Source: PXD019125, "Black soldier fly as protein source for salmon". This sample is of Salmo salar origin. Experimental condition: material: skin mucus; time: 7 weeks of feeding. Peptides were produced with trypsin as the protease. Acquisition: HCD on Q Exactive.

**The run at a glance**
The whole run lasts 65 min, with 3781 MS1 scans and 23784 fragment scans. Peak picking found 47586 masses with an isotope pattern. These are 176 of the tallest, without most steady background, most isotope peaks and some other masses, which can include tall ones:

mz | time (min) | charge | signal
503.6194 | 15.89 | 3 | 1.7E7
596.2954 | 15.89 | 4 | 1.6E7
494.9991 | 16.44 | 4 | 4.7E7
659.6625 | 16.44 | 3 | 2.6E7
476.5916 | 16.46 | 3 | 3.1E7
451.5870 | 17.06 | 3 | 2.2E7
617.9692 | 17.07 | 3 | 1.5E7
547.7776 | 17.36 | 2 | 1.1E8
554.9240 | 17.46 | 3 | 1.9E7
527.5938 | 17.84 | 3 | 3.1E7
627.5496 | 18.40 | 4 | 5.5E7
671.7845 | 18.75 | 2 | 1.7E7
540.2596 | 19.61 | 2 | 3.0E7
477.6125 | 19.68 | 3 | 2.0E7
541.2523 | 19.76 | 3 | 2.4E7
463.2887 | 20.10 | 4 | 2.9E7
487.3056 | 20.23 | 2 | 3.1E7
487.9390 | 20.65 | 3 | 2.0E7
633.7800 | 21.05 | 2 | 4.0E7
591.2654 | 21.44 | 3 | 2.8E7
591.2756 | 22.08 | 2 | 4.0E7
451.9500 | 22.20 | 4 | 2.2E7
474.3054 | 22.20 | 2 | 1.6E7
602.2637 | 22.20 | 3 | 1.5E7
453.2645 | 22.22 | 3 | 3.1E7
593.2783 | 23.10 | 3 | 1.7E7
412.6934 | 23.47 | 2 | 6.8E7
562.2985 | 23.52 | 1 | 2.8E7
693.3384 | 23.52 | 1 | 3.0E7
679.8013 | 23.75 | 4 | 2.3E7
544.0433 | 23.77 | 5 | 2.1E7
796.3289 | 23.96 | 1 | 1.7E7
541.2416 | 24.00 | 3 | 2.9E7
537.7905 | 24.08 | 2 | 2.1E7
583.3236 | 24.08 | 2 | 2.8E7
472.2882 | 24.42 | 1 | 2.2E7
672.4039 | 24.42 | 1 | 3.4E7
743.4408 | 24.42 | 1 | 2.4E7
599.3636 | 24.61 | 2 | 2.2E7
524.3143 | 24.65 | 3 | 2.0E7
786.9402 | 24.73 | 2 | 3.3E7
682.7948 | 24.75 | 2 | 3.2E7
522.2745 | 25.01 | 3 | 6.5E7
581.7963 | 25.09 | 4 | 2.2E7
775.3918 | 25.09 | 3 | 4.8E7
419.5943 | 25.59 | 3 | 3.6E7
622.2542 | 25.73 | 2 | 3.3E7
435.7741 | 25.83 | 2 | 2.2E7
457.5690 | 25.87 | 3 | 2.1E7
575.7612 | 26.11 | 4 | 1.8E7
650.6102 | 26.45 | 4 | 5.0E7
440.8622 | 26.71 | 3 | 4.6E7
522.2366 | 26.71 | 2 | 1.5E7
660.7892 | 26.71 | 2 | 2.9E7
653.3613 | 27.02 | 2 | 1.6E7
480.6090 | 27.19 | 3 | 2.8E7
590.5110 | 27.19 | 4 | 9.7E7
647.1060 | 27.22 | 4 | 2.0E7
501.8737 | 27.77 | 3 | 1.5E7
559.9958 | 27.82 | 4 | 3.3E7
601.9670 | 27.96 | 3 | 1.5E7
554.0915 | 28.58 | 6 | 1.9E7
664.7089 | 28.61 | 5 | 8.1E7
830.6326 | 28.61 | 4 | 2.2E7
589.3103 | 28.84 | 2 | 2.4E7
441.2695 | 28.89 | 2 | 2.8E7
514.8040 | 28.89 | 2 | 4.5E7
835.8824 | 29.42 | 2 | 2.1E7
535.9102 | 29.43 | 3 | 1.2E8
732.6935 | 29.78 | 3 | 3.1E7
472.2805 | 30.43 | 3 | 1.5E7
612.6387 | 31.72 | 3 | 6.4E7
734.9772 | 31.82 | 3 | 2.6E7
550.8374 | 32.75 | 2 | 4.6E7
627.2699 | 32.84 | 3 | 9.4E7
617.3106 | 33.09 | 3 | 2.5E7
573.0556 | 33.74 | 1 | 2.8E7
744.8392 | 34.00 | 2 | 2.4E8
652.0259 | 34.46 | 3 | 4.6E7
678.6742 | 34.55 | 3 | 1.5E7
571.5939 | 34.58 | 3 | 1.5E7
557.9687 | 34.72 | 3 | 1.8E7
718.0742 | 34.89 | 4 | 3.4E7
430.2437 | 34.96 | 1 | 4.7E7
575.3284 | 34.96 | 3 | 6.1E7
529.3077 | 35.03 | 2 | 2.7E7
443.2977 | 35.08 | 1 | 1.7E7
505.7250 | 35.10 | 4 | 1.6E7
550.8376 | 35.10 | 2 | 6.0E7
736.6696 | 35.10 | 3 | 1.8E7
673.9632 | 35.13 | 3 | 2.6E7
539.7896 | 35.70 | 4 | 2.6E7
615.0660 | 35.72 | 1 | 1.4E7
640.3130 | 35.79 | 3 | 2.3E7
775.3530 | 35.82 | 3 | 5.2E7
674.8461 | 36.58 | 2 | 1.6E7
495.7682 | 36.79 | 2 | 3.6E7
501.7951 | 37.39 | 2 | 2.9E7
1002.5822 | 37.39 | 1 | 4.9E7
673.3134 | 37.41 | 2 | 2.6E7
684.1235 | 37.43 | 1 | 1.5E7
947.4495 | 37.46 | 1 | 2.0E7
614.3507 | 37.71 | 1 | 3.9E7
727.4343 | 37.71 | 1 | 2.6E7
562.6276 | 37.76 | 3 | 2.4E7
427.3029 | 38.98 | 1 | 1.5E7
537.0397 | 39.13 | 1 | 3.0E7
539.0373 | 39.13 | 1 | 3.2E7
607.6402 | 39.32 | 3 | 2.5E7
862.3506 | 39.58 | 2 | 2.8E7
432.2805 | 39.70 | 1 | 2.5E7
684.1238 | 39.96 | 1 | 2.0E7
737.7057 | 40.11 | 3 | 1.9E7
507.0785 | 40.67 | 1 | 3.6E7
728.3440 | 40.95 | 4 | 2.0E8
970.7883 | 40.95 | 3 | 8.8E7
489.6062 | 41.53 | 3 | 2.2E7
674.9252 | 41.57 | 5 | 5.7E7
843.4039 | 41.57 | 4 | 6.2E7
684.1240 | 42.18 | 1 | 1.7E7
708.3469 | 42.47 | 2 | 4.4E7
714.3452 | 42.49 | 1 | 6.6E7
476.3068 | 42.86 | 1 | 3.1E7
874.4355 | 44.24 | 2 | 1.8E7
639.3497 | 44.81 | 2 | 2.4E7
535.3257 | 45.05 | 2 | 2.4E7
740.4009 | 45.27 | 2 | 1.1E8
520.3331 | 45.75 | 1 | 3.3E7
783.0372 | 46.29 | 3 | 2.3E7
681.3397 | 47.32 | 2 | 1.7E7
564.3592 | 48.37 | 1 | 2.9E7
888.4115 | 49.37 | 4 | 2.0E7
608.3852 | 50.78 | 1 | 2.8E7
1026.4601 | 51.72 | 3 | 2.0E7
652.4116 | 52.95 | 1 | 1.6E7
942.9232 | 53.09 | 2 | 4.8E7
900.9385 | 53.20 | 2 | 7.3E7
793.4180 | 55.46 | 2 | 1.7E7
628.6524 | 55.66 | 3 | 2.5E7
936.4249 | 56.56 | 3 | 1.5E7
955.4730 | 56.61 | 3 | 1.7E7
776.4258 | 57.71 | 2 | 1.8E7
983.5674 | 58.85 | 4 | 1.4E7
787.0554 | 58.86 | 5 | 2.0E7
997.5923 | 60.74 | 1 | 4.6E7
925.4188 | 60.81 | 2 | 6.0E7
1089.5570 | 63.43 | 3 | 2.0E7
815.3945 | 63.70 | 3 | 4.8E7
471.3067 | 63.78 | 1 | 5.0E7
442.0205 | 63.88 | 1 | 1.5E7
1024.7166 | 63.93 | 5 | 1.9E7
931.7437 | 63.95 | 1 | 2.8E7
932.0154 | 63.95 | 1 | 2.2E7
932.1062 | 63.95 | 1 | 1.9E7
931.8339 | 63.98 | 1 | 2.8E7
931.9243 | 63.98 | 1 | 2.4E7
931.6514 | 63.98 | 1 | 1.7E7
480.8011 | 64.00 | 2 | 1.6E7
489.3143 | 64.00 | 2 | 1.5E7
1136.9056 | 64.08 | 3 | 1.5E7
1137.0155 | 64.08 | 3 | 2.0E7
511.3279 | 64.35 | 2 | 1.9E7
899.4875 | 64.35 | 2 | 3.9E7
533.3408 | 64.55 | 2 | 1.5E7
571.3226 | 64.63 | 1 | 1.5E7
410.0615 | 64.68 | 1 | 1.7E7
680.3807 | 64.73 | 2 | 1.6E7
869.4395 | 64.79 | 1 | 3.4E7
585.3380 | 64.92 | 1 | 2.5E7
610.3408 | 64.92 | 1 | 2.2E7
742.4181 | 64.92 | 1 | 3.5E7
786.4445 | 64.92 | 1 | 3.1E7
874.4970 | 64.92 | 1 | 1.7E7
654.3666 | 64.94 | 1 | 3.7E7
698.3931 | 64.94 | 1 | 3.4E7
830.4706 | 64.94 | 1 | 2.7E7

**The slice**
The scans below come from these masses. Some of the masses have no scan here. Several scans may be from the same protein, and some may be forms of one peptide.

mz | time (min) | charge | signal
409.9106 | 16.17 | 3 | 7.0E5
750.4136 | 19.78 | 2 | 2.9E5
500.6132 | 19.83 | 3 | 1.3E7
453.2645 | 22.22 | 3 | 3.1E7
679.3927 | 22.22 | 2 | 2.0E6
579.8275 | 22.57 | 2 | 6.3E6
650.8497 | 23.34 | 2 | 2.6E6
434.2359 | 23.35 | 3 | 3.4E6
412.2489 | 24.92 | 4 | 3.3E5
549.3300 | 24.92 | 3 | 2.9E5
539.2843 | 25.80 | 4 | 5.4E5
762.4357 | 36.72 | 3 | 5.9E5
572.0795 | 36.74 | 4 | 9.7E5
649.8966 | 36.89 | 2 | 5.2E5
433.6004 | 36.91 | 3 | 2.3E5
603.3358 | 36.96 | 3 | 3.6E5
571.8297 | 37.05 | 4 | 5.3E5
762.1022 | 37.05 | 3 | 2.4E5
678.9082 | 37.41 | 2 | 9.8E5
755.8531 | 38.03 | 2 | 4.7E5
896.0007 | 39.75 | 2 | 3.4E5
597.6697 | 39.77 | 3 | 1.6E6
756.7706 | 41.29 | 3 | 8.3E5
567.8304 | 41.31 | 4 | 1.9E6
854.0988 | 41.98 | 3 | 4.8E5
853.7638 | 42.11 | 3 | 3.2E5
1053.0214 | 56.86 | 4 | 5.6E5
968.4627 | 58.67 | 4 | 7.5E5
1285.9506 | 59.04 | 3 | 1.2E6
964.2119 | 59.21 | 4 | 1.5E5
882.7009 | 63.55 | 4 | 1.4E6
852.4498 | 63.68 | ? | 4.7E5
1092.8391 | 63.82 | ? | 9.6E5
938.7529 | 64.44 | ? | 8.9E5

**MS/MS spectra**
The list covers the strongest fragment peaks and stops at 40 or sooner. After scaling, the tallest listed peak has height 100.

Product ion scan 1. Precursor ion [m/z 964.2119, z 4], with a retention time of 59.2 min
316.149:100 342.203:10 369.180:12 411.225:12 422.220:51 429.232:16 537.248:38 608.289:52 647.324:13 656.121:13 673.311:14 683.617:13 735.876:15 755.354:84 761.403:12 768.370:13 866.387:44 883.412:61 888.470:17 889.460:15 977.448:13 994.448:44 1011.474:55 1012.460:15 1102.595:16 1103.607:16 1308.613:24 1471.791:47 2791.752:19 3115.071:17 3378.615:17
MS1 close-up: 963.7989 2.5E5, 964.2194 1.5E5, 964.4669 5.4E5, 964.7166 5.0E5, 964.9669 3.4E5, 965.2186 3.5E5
Matched peaks:
316.149 b(3)
755.354 y(7)
883.412 y(8)
1011.474 y(9)
608.289 y(6)
422.220 y(4)
866.387 y(8)-NH3
994.448 y(9)-NH3
537.248 y(5)
1308.613 b(22)++
429.232 b(4)
768.370 y(14)-H2O++
369.180 y(7)-H2O++
411.225 b(4)-H2O
342.203 int. IDL
Possible peptides:
  SIDLLDDTEYKEYKMQLSQSLDNLQQFADSTSK, 90%

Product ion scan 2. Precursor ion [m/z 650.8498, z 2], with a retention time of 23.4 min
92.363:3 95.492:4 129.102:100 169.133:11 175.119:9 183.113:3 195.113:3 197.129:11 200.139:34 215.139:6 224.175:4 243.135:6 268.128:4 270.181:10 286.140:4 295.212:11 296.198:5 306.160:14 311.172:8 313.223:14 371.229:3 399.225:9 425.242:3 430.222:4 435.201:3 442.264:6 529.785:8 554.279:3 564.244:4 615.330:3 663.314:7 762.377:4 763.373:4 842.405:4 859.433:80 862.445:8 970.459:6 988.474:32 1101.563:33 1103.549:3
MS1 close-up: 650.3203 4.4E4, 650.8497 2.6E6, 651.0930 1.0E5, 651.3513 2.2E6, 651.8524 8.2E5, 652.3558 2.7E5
Matched peaks:
859.433 y(7)
200.139 b(2)
1101.563 y(9)
988.474 y(8)
313.223 b(3)
306.160 y(2)
197.129 int. PV
295.212 b(3)-H2O
169.133 int. PV-CO
175.119 y(1)
663.314 y(5)
442.264 b(4)
243.135 int. IE
215.139 int. IE-CO
970.459 y(8)-H2O
296.198 b(3)-NH3
762.377 y(6)
430.222 y(7)++
842.405 y(7)-NH3
564.244 y(4)
425.242 b(4)-NH3
554.279 int. PVVEE
371.229 int. KIE
615.330 y(10)++
183.113 b(2)-NH3
435.201 y(3)
Possible peptides:
  AKIEPVVEEMR, 99%

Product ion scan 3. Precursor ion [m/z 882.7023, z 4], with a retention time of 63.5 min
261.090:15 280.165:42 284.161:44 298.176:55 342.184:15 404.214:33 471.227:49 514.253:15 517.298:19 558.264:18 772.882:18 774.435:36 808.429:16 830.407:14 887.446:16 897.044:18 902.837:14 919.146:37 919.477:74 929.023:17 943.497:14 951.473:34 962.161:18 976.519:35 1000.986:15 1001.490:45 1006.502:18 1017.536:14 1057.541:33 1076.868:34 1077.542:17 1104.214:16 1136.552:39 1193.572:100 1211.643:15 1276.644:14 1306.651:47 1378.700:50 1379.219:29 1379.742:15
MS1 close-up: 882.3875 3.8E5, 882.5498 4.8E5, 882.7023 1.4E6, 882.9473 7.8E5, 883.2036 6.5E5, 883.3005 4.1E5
Matched peaks:
1193.572 y(12)
919.477 y(26)+++ M+1
298.176 int. SPL
471.227 int. PLME
1306.651 y(13)
1001.490 y(19)++ M+1
284.161 b(3)-H2O
280.165 int. SPL-H2O
1136.552 y(11)
919.146 y(26)+++
774.435 y(8)
976.519 y(10)
951.473 y(18)++
1057.541 y(20)++
404.214 y(4)
517.298 y(5)
772.882 y(15)++
962.161 y(27)+++
514.253 int. PSSIE
261.090 int. ME
1000.986 y(19)++
342.184 int. PLM
830.407 y(16)++
Possible peptides:
  ITSPLMEPSSIEKIVEIDTHIGC(+57.02)AMSGLIADAK selected as M+1, 90%

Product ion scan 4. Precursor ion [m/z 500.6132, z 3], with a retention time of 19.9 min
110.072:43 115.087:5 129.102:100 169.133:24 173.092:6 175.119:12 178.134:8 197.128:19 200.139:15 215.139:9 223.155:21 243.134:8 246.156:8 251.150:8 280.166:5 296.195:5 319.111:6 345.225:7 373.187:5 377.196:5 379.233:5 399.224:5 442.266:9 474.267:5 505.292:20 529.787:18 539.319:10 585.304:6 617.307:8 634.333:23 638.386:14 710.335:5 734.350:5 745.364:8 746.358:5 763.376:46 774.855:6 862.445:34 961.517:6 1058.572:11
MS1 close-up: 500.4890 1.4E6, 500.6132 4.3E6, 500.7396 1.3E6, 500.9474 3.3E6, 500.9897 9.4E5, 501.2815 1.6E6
Against scan 2, the neutral mass is about 199.13 Da heavier. Recurring here: that scan's b(2) and b(4). Shifted by that mass: scan 2's y(2) to 505.292 (y(4) here), y(3) to 634.333 (y(5) here), y(4) to 763.376 (y(6) here), y(5) to 862.445 (y(7) here), y(6) to 961.517 (y(8) here).
Matched peaks:
129.102 y(1)-H2O
763.376 y(6)
862.445 y(7)
169.133 int. PV-CO
634.333 y(5)
505.292 y(4)
197.128 int. PV
529.787 y(9)++
200.139 b(2)
638.386 b(6)
1058.572 y(9)
539.319 b(5)
442.266 b(4)
215.139 int. IE-CO
617.307 y(5)-NH3
745.364 y(6)-H2O
243.134 int. IE
585.304 y(10)-H2O++
961.517 y(8)
296.195 b(3)-NH3
373.187 y(6)-H2O++
Possible peptides:
  AKIEPVVEEMRAK, 99%

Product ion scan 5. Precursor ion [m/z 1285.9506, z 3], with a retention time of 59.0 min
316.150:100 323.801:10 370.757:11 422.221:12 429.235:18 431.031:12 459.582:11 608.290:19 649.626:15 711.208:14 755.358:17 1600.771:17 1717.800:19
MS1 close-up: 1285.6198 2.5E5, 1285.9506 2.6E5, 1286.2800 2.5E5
Matched peaks:
316.150 b(3)
608.290 y(6)
429.235 b(4)
755.358 y(7)
422.221 y(4)
Possible peptides:
  SIDLLDDTEYKEYKMQLSQSLDNLQQFADSTSK selected as M+2, 55%
  other, 45%

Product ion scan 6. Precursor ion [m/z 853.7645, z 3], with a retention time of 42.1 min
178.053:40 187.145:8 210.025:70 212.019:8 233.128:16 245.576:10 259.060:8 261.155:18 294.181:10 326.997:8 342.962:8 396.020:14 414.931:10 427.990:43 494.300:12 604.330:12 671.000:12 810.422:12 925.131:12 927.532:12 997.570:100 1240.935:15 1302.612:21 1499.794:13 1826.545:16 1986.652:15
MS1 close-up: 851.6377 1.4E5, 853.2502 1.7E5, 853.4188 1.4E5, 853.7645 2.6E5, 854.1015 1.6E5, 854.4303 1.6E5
Matched peaks:
997.570 b(9)
1302.612 y(10)
810.422 y(6)
294.181 y(2)
Possible peptides:
  LEELRTLAAPYAEEYKEQMFK, 60%
  other, 40%

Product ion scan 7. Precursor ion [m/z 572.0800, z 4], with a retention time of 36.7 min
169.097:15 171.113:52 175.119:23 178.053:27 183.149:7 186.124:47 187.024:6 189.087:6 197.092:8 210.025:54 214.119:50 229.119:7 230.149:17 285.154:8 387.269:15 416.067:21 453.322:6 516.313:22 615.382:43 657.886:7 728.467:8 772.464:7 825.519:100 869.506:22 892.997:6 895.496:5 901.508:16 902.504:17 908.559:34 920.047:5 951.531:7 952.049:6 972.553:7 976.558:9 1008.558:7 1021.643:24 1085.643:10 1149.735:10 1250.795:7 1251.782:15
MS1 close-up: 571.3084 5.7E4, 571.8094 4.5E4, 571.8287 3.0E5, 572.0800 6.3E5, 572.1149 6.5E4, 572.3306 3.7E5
Matched peaks:
825.519 y(7)
171.113 b(2)
214.119 int. VN
186.124 int. VN-CO
615.382 y(5)
908.559 y(8)-CH4SO
1021.643 y(9)-CH4SO
175.119 y(1)
516.313 y(4)
869.506 y(15)-CH4SO++
230.149 int. TK
901.508 y(15)++
387.269 y(3)
1149.735 y(10)-CH4SO
1085.643 y(9)
728.467 y(6)
285.154 int. AVN
229.119 int. VE
972.553 y(8)
772.464 y(13)++
892.997 y(15)-NH3++
Possible peptides:
  VAVNVEETKTKLM(+15.99)PIVEIVR selected as M+1, 98%

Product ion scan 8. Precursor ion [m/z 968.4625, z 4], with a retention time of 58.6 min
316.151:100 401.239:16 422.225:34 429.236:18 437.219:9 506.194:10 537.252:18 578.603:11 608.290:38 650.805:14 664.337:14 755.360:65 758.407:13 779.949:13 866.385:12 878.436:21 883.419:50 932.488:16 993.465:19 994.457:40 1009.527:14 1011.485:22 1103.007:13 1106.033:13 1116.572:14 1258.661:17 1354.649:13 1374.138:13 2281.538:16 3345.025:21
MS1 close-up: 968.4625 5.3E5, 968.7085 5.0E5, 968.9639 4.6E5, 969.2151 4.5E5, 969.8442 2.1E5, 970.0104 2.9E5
Matched peaks:
316.151 b(3)
755.360 y(7)
883.419 y(8)
994.457 y(9)-NH3
608.290 y(6)
422.225 y(4)
1011.485 y(9)
993.465 y(9)-H2O
429.236 b(4)
537.252 y(5)
401.239 a(4)
866.385 y(8)-NH3
Possible peptides:
  SIDLLDDTEYKEYKM(+15.99)QLSQSLDNLQQFADSTSK selected as M+1, 70%
  SIDLLDDTEYKEYKM(+15.99)QLSQSLDN(+0.98)LQQFADSTSK, 10%
  other, 20%

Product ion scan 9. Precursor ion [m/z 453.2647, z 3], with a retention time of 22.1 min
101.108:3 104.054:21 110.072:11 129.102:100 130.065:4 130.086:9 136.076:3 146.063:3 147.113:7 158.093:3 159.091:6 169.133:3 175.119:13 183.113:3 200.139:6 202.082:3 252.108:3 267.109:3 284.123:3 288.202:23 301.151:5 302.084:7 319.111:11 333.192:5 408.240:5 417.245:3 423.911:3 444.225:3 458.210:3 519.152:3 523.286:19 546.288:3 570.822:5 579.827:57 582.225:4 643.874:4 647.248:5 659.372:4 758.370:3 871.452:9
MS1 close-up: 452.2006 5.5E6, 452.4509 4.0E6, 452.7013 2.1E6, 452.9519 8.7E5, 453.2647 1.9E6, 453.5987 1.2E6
Matched peaks:
579.827 y(9)++
288.202 y(2)
523.286 y(8)++
175.119 y(1)
200.139 b(2)
408.240 y(6)++
570.822 y(9)-H2O++
643.874 y(10)++
659.372 y(5)
158.093 y(1)-NH3
417.245 y(3)
183.113 b(2)-NH3
546.288 y(4)
101.108 immonium K
Possible peptides:
  AKLTERLEELR, 99%

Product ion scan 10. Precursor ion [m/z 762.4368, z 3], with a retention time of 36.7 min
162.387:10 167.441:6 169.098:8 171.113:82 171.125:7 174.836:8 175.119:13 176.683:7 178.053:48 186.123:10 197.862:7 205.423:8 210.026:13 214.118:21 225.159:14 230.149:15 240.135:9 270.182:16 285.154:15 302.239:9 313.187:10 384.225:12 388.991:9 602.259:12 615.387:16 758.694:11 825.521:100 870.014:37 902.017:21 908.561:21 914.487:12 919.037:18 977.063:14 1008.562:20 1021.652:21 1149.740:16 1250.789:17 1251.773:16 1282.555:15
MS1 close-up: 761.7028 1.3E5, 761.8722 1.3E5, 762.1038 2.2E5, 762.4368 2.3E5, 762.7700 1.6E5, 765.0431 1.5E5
Matched peaks:
825.521 y(7)
171.113 b(2)
908.561 y(8)-CH4SO
1250.789 y(11)-CH4SO
615.387 y(5)
270.182 b(3)
1149.740 y(10)-CH4SO
285.154 int. AVN
175.119 y(1)
384.225 b(4)
313.187 int. VNV
Possible peptides:
  VAVNVEETKTKLM(+15.99)PIVEIVR selected as M+1, 90%

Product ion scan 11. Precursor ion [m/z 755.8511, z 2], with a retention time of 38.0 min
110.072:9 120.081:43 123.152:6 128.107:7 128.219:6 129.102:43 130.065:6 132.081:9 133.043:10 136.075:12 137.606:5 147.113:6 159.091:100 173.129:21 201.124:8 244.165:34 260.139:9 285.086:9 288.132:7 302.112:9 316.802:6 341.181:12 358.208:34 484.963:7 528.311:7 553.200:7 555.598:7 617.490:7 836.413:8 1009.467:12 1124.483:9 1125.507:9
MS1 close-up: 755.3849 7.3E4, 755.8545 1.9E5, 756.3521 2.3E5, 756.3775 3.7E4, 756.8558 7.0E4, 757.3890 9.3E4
Matched peaks:
159.091 immonium W
129.102 y(1)-H2O
120.081 immonium F
244.165 y(2)
358.208 y(3)
173.129 a(2)
1009.467 y(9)
341.181 y(3)-NH3
133.043 immonium C(cam)
260.139 int. TW-CO
302.112 int. WD
1124.483 y(10)
201.124 b(2)
288.132 int. TW
528.311 y(5)
147.113 y(1)
Possible peptides:
  VTWDSSFC(+57.02)AVNPK, 99%

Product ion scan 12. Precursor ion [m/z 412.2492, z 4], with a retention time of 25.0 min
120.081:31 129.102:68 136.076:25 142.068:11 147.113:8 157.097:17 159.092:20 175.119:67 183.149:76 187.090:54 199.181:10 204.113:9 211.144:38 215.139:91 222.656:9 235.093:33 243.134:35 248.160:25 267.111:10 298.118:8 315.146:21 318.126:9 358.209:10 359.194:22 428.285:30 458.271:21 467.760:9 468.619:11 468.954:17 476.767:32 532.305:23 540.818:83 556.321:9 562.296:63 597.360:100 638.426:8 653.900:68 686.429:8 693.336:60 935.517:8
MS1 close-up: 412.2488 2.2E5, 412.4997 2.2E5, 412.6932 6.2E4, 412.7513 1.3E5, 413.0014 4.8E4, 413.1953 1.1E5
Matched peaks:
597.360 y(9)++
215.139 a(2)
540.818 y(8)++
183.149 int. PL-CO
653.900 y(10)++
175.119 y(1)
211.144 int. PL
243.134 b(2)
476.767 y(7)++
532.305 y(8)-NH3++
468.954 y(11)+++ M+1
468.619 y(11)+++
267.111 int. EH
222.656 y(3)++
556.321 y(4)-NH3
467.760 y(7)-H2O++
686.429 y(5)
Possible peptides:
  LEPLIKEHIELRR, 99%

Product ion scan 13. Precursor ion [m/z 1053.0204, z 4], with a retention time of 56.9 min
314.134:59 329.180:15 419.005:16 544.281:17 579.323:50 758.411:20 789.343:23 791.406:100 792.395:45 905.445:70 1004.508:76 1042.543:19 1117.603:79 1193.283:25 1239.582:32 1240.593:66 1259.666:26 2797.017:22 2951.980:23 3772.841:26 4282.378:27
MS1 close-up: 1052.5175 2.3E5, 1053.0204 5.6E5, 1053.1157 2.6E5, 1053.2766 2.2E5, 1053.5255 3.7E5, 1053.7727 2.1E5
Matched peaks:
791.406 y(7)
1117.603 y(10)
1004.508 y(9)
905.445 y(8)
314.134 int. PDT
579.323 y(5)
789.343 b(7)
Possible peptides:
  IRSDSDDGTGNVQYSLTGVGASKYPFN(+0.98)LFIVNPDTGFVR selected as M+1, 30%
  IRSDSDDGTGN(+0.98)VQYSLTGVGASKYPFNLFIVNPDTGFVR selected as M+1, 15%
  IRSDSDDGTGNVQYSLTGVGASKYPFNLFIVNPDTGFVR selected as M+2, 5%
  IRSDSDDGTGNVQ(+0.98)YSLTGVGASKYPFNLFIVNPDTGFVR selected as M+1, 5%
  other, 45%

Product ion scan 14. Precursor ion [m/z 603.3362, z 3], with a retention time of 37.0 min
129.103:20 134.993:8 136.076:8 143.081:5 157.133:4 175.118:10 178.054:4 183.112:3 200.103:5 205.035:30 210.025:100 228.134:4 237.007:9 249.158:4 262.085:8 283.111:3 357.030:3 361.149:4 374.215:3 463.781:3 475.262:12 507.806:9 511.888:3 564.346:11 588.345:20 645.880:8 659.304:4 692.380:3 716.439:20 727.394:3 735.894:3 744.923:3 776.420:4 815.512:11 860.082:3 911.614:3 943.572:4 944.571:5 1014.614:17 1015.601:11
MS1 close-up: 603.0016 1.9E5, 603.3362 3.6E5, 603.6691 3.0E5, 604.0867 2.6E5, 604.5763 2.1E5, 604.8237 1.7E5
Matched peaks:
716.439 y(6)
588.345 y(5)
1014.614 y(9)
475.262 y(4)
815.512 y(7)
564.346 y(10)++
175.118 y(1)
507.806 y(9)++
645.880 y(11)++
136.076 immonium Y
143.081 b(2)
944.571 y(8) M+1
776.420 y(13)++
943.572 y(8)
463.781 y(8)-NH3++
374.215 y(3)
Possible peptides:
  AALNM(+15.99)YIAQVKLTAQR selected as M+1, 99%

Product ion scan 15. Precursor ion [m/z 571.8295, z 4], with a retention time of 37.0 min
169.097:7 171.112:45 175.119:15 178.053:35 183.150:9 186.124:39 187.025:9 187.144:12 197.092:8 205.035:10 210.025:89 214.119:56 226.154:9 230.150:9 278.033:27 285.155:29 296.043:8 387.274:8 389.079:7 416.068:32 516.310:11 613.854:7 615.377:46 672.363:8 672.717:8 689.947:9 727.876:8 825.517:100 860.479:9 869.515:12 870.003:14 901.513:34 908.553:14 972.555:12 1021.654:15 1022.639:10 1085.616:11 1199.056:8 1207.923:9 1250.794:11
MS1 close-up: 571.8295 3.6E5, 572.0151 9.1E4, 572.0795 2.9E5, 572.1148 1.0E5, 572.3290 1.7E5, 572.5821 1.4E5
Matched peaks:
825.517 y(7)
615.377 y(5)
171.112 b(2)
901.513 y(15)++
285.155 int. AVN
175.119 y(1)
908.553 y(8)-CH4SO
972.555 y(8)
516.310 y(4)
387.274 y(3)
Possible peptides:
  VAVNVEETKTKLM(+15.99)PIVEIVR, 90%

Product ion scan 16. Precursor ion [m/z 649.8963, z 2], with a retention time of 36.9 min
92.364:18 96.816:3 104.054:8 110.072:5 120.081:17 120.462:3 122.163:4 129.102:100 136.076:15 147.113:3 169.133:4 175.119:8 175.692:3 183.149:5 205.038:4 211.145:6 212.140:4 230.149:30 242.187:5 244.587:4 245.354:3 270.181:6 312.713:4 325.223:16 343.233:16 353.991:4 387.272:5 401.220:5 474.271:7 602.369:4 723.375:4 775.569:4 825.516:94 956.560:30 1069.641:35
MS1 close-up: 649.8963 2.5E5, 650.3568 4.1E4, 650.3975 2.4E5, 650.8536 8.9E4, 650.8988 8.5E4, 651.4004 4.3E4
Relative to scan 15, this peptide measures about 985.51 Da lighter. The peaks in common include scan 15's y(1), y(3) and y(7).
Matched peaks:
825.516 y(7)
1069.641 y(9)
956.560 y(8)
230.149 b(2)
343.233 b(3)
325.223 b(3)-H2O
104.054 immonium M
175.119 y(1)
474.271 b(4)
211.145 int. PI
387.272 y(3)
183.149 int. PI-CO
242.187 int. KL
212.140 b(2)-H2O
Possible peptides:
  TKLMPIVEIVR, 99%

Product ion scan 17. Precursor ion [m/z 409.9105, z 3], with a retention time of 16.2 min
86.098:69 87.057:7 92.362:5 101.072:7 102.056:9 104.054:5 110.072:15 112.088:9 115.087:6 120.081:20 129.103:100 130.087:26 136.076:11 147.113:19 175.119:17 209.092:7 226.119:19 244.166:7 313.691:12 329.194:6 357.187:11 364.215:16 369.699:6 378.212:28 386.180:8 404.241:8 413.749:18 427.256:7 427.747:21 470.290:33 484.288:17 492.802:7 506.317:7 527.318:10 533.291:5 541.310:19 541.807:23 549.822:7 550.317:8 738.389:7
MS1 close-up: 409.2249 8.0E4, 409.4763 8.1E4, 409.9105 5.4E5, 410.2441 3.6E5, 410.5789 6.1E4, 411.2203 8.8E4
Matched peaks:
129.103 y(1)-H2O
86.098 immonium L/I
378.212 b(6)++
130.087 y(1)-NH3
541.807 b(9)++ M+1
427.747 b(7)++
147.113 y(1)
541.310 b(9)++
484.288 b(8)++
313.691 b(5)++
357.187 b(3)
102.056 immonium E
112.088 immonium R-NH3
87.057 immonium N
738.389 b(6)-NH3
369.699 b(6)-NH3++
329.194 a(3)
Possible peptides:
  RAELREVLNK, 99%

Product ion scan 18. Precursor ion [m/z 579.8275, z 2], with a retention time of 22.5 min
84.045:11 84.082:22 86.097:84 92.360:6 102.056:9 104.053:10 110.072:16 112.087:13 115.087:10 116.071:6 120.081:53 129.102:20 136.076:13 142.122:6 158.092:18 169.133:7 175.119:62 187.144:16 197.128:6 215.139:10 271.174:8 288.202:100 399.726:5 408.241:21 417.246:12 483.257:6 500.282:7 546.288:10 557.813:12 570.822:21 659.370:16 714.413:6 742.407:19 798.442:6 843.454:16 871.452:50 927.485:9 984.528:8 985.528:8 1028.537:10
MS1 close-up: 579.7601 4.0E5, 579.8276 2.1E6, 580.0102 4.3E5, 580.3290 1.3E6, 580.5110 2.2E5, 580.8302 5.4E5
Against scan 9, this peptide measures about 199.13 Da lighter. Recurring here: scan 9's y(1), y(2), y(3), y(4), y(5) and y(6)++.
Matched peaks:
288.202 y(2)
86.097 immonium L/I
175.119 y(1)
871.452 b(7)
570.822 parent-H2O++
408.241 y(6)++
742.407 b(6)
158.092 y(1)-NH3
659.370 y(5)
187.144 a(2)
843.454 a(7)
112.087 immonium R-NH3
417.246 y(3)
84.045 immonium E-H2O
546.288 y(4)
1028.537 y(8)-NH3
215.139 b(2)
102.056 immonium E
927.485 y(7)-NH3
271.174 y(2)-NH3
985.528 b(8) M+1
984.528 b(8)
500.282 b(4)
714.413 a(6)
197.128 b(2)-H2O
483.257 b(4)-NH3
798.442 y(6)-NH3
399.726 y(6)-NH3++
Possible peptides:
  LTERLEELR, 99%

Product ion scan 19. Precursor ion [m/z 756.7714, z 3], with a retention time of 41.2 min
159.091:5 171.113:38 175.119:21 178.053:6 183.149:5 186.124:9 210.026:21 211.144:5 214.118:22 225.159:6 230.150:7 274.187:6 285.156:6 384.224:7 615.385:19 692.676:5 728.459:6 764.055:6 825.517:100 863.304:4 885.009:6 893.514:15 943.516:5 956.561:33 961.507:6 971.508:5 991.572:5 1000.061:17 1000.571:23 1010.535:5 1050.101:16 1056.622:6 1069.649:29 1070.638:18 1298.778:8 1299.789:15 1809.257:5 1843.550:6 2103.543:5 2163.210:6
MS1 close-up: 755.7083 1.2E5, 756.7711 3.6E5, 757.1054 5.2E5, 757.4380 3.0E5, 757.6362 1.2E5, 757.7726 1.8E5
Against scan 15, the neutral mass is about 16.00 Da lighter. Shared peaks include that scan's b(2), y(1), y(5) and y(7). Shifted by that mass, divided by the ion's charge: that scan's y(8) to 956.561, y(15)++ to 893.514.
Matched peaks:
825.517 y(7)
171.113 b(2)
956.561 y(8)
1069.649 y(9)
1000.571 y(17)++ M+1
214.118 int. VN
175.119 y(1)
615.385 y(5)
1000.061 y(17)++
893.514 y(15)++
186.124 int. VN-CO
1298.778 y(11)
230.150 int. TK
384.224 b(4)
885.009 y(15)-NH3++
274.187 y(2)
285.156 int. AVN
728.459 y(6)
183.149 int. PI-CO
211.144 int. PI
991.572 y(17)-NH3++
Possible peptides:
  VAVNVEETKTKLMPIVEIVR, 99%

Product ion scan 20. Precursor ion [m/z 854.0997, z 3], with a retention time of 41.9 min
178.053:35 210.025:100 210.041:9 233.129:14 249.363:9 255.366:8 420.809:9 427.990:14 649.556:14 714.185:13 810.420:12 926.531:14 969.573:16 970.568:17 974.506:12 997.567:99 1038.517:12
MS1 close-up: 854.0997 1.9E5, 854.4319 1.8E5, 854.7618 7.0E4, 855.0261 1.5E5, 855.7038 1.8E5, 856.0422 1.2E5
Matched peaks:
997.567 b(9)
969.573 a(9)
926.531 b(8)
810.420 y(6)
Possible peptides:
  LEELRTLAAPYAEEYKEQMFK selected as M+1, 60%
  other, 40%

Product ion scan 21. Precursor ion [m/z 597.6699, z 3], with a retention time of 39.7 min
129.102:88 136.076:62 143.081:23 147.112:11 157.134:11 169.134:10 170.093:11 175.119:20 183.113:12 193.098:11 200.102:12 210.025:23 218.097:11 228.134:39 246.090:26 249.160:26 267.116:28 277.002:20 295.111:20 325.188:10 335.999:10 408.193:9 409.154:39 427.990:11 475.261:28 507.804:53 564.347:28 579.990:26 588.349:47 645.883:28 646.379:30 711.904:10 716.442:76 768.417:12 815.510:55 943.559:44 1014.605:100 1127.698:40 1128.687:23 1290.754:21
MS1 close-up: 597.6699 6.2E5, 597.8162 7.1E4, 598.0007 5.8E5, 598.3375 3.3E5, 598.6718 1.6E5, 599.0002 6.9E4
Matched peaks:
1014.605 y(9)
716.442 y(6)
136.076 immonium Y
815.510 y(7)
507.804 y(9)++
588.349 y(5)
943.559 y(8)
1127.698 y(10)
228.134 int. LN
409.154 int. NMY
646.379 y(11)++ M+1
267.116 int. MY-CO
475.261 y(4)
645.883 y(11)++
564.347 y(10)++
246.090 int. NM
143.081 b(2)
1290.754 y(11)
295.111 int. MY
175.119 y(1)
200.102 int. AQ
768.417 y(13)++
218.097 int. NM-CO
408.193 int. MYI
Possible peptides:
  AALNMYIAQVKLTAQR, 99%

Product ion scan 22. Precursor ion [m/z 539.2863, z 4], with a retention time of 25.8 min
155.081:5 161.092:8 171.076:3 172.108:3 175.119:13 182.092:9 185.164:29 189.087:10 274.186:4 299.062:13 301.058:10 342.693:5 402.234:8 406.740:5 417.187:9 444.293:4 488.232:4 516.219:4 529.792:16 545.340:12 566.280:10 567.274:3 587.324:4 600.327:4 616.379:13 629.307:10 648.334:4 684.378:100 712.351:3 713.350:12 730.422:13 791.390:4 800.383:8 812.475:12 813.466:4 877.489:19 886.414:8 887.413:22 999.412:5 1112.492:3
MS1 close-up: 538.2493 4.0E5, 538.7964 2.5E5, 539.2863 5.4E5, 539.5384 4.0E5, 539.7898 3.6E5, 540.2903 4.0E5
Matched peaks:
684.378 y(6)
185.164 a(2)
175.119 y(1)
812.475 y(7)
406.740 y(7)++
342.693 y(6)++
587.324 y(5)
274.186 y(2)
648.334 y(12)-H2O++
Possible peptides:
  VIGSYHAIDGDTLKPAQNVR, 90%

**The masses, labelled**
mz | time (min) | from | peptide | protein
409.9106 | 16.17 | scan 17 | RAELREVLNK | Apolipoprotein A-I isoform X1 (A0A1S3NQ06)
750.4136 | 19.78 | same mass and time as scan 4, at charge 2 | AKIEPVVEEMRAK | Apolipoprotein A-I isoform X1 (A0A1S3NQ06)
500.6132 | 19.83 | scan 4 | AKIEPVVEEMRAK | Apolipoprotein A-I isoform X1 (A0A1S3NQ06)
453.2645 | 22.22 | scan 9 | AKLTERLEELR | Apolipoprotein A-I isoform X1 (A0A1S3NQ06)
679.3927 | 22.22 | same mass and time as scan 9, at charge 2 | AKLTERLEELR | Apolipoprotein A-I isoform X1 (A0A1S3NQ06)
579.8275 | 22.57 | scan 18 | LTERLEELR | Apolipoprotein A-I isoform X1 (A0A1S3NQ06)
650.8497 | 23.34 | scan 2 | AKIEPVVEEMR | Apolipoprotein A-I isoform X1 (A0A1S3NQ06)
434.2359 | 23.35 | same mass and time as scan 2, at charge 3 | AKIEPVVEEMR | Apolipoprotein A-I isoform X1 (A0A1S3NQ06)
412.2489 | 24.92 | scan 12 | LEPLIKEHIELRR | Apolipoprotein A-I isoform X1 (A0A1S3NQ06)
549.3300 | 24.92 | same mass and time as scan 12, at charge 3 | LEPLIKEHIELRR | Apolipoprotein A-I isoform X1 (A0A1S3NQ06)
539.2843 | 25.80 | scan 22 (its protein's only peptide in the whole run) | VIGSYHAIDGDTLKPAQNVR | Desmoglein-3 (A0ABM3CAW9) (rests on one peptide)
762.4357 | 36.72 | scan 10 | VAVNVEETKTKLM(+15.99)PIVEIVR selected as M+1 | Apolipoprotein A-I isoform X1 (A0A1S3NQ06)
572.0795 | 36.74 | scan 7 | VAVNVEETKTKLM(+15.99)PIVEIVR selected as M+1 | Apolipoprotein A-I isoform X1 (A0A1S3NQ06)
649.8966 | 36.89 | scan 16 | TKLMPIVEIVR | Apolipoprotein A-I isoform X1 (A0A1S3NQ06)
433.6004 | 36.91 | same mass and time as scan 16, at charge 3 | TKLMPIVEIVR | Apolipoprotein A-I isoform X1 (A0A1S3NQ06)
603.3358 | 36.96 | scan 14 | AALNM(+15.99)YIAQVKLTAQR selected as M+1 | Apolipoprotein A-I isoform X1 (A0A1S3NQ06)
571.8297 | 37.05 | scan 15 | VAVNVEETKTKLM(+15.99)PIVEIVR | Apolipoprotein A-I isoform X1 (A0A1S3NQ06)
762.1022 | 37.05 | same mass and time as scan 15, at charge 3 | VAVNVEETKTKLM(+15.99)PIVEIVR | Apolipoprotein A-I isoform X1 (A0A1S3NQ06)
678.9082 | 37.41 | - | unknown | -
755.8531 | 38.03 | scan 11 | VTWDSSFC(+57.02)AVNPK | coro1c
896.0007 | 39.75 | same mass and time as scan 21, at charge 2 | AALNMYIAQVKLTAQR | Apolipoprotein A-I isoform X1 (A0A1S3NQ06)
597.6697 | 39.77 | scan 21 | AALNMYIAQVKLTAQR | Apolipoprotein A-I isoform X1 (A0A1S3NQ06)
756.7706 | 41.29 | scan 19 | VAVNVEETKTKLMPIVEIVR | Apolipoprotein A-I isoform X1 (A0A1S3NQ06)
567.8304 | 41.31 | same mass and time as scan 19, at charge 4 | VAVNVEETKTKLMPIVEIVR | Apolipoprotein A-I isoform X1 (A0A1S3NQ06)
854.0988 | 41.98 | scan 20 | LEELRTLAAPYAEEYKEQMFK selected as M+1 (uncertain) | Apolipoprotein A-I isoform X1 (A0A1S3NQ06), if the peptide is right
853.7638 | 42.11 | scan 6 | LEELRTLAAPYAEEYKEQMFK (uncertain) | Apolipoprotein A-I isoform X1 (A0A1S3NQ06), if the peptide is right
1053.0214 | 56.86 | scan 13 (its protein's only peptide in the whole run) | IRSDSDDGTGNVQYSLTGVGASKYPFN(+0.98)LFIVNPDTGFVR selected as M+1 (only a guess) | Desmoglein-3 (A0ABM3CAW9), if the peptide is right (rests on one peptide)
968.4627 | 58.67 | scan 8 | SIDLLDDTEYKEYKM(+15.99)QLSQSLDNLQQFADSTSK selected as M+1 (uncertain) | Apolipoprotein A-I isoform X1 (A0A1S3NQ06), if the peptide is right
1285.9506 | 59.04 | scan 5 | SIDLLDDTEYKEYKMQLSQSLDNLQQFADSTSK selected as M+2 (uncertain) | Apolipoprotein A-I isoform X1 (A0A1S3NQ06), if the peptide is right
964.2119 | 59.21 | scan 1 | SIDLLDDTEYKEYKMQLSQSLDNLQQFADSTSK | Apolipoprotein A-I isoform X1 (A0A1S3NQ06)
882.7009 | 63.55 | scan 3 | ITSPLMEPSSIEKIVEIDTHIGC(+57.02)AMSGLIADAK selected as M+1 | PSA5
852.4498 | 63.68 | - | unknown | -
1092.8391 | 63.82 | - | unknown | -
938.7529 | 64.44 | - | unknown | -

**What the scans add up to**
- Scans 1, 2, 4, 7, 9, 10, 12, 14, 15, 16, 17, 18, 19 and 21: 10 peptides of Apolipoprotein A-I isoform X1 (LOC100136573, A0A1S3NQ06). These scans cover residues 34-82, 121-130, 139-151 and 159-202 of its 262 residues. Scans 5, 6, 8 and 20 may belong here too.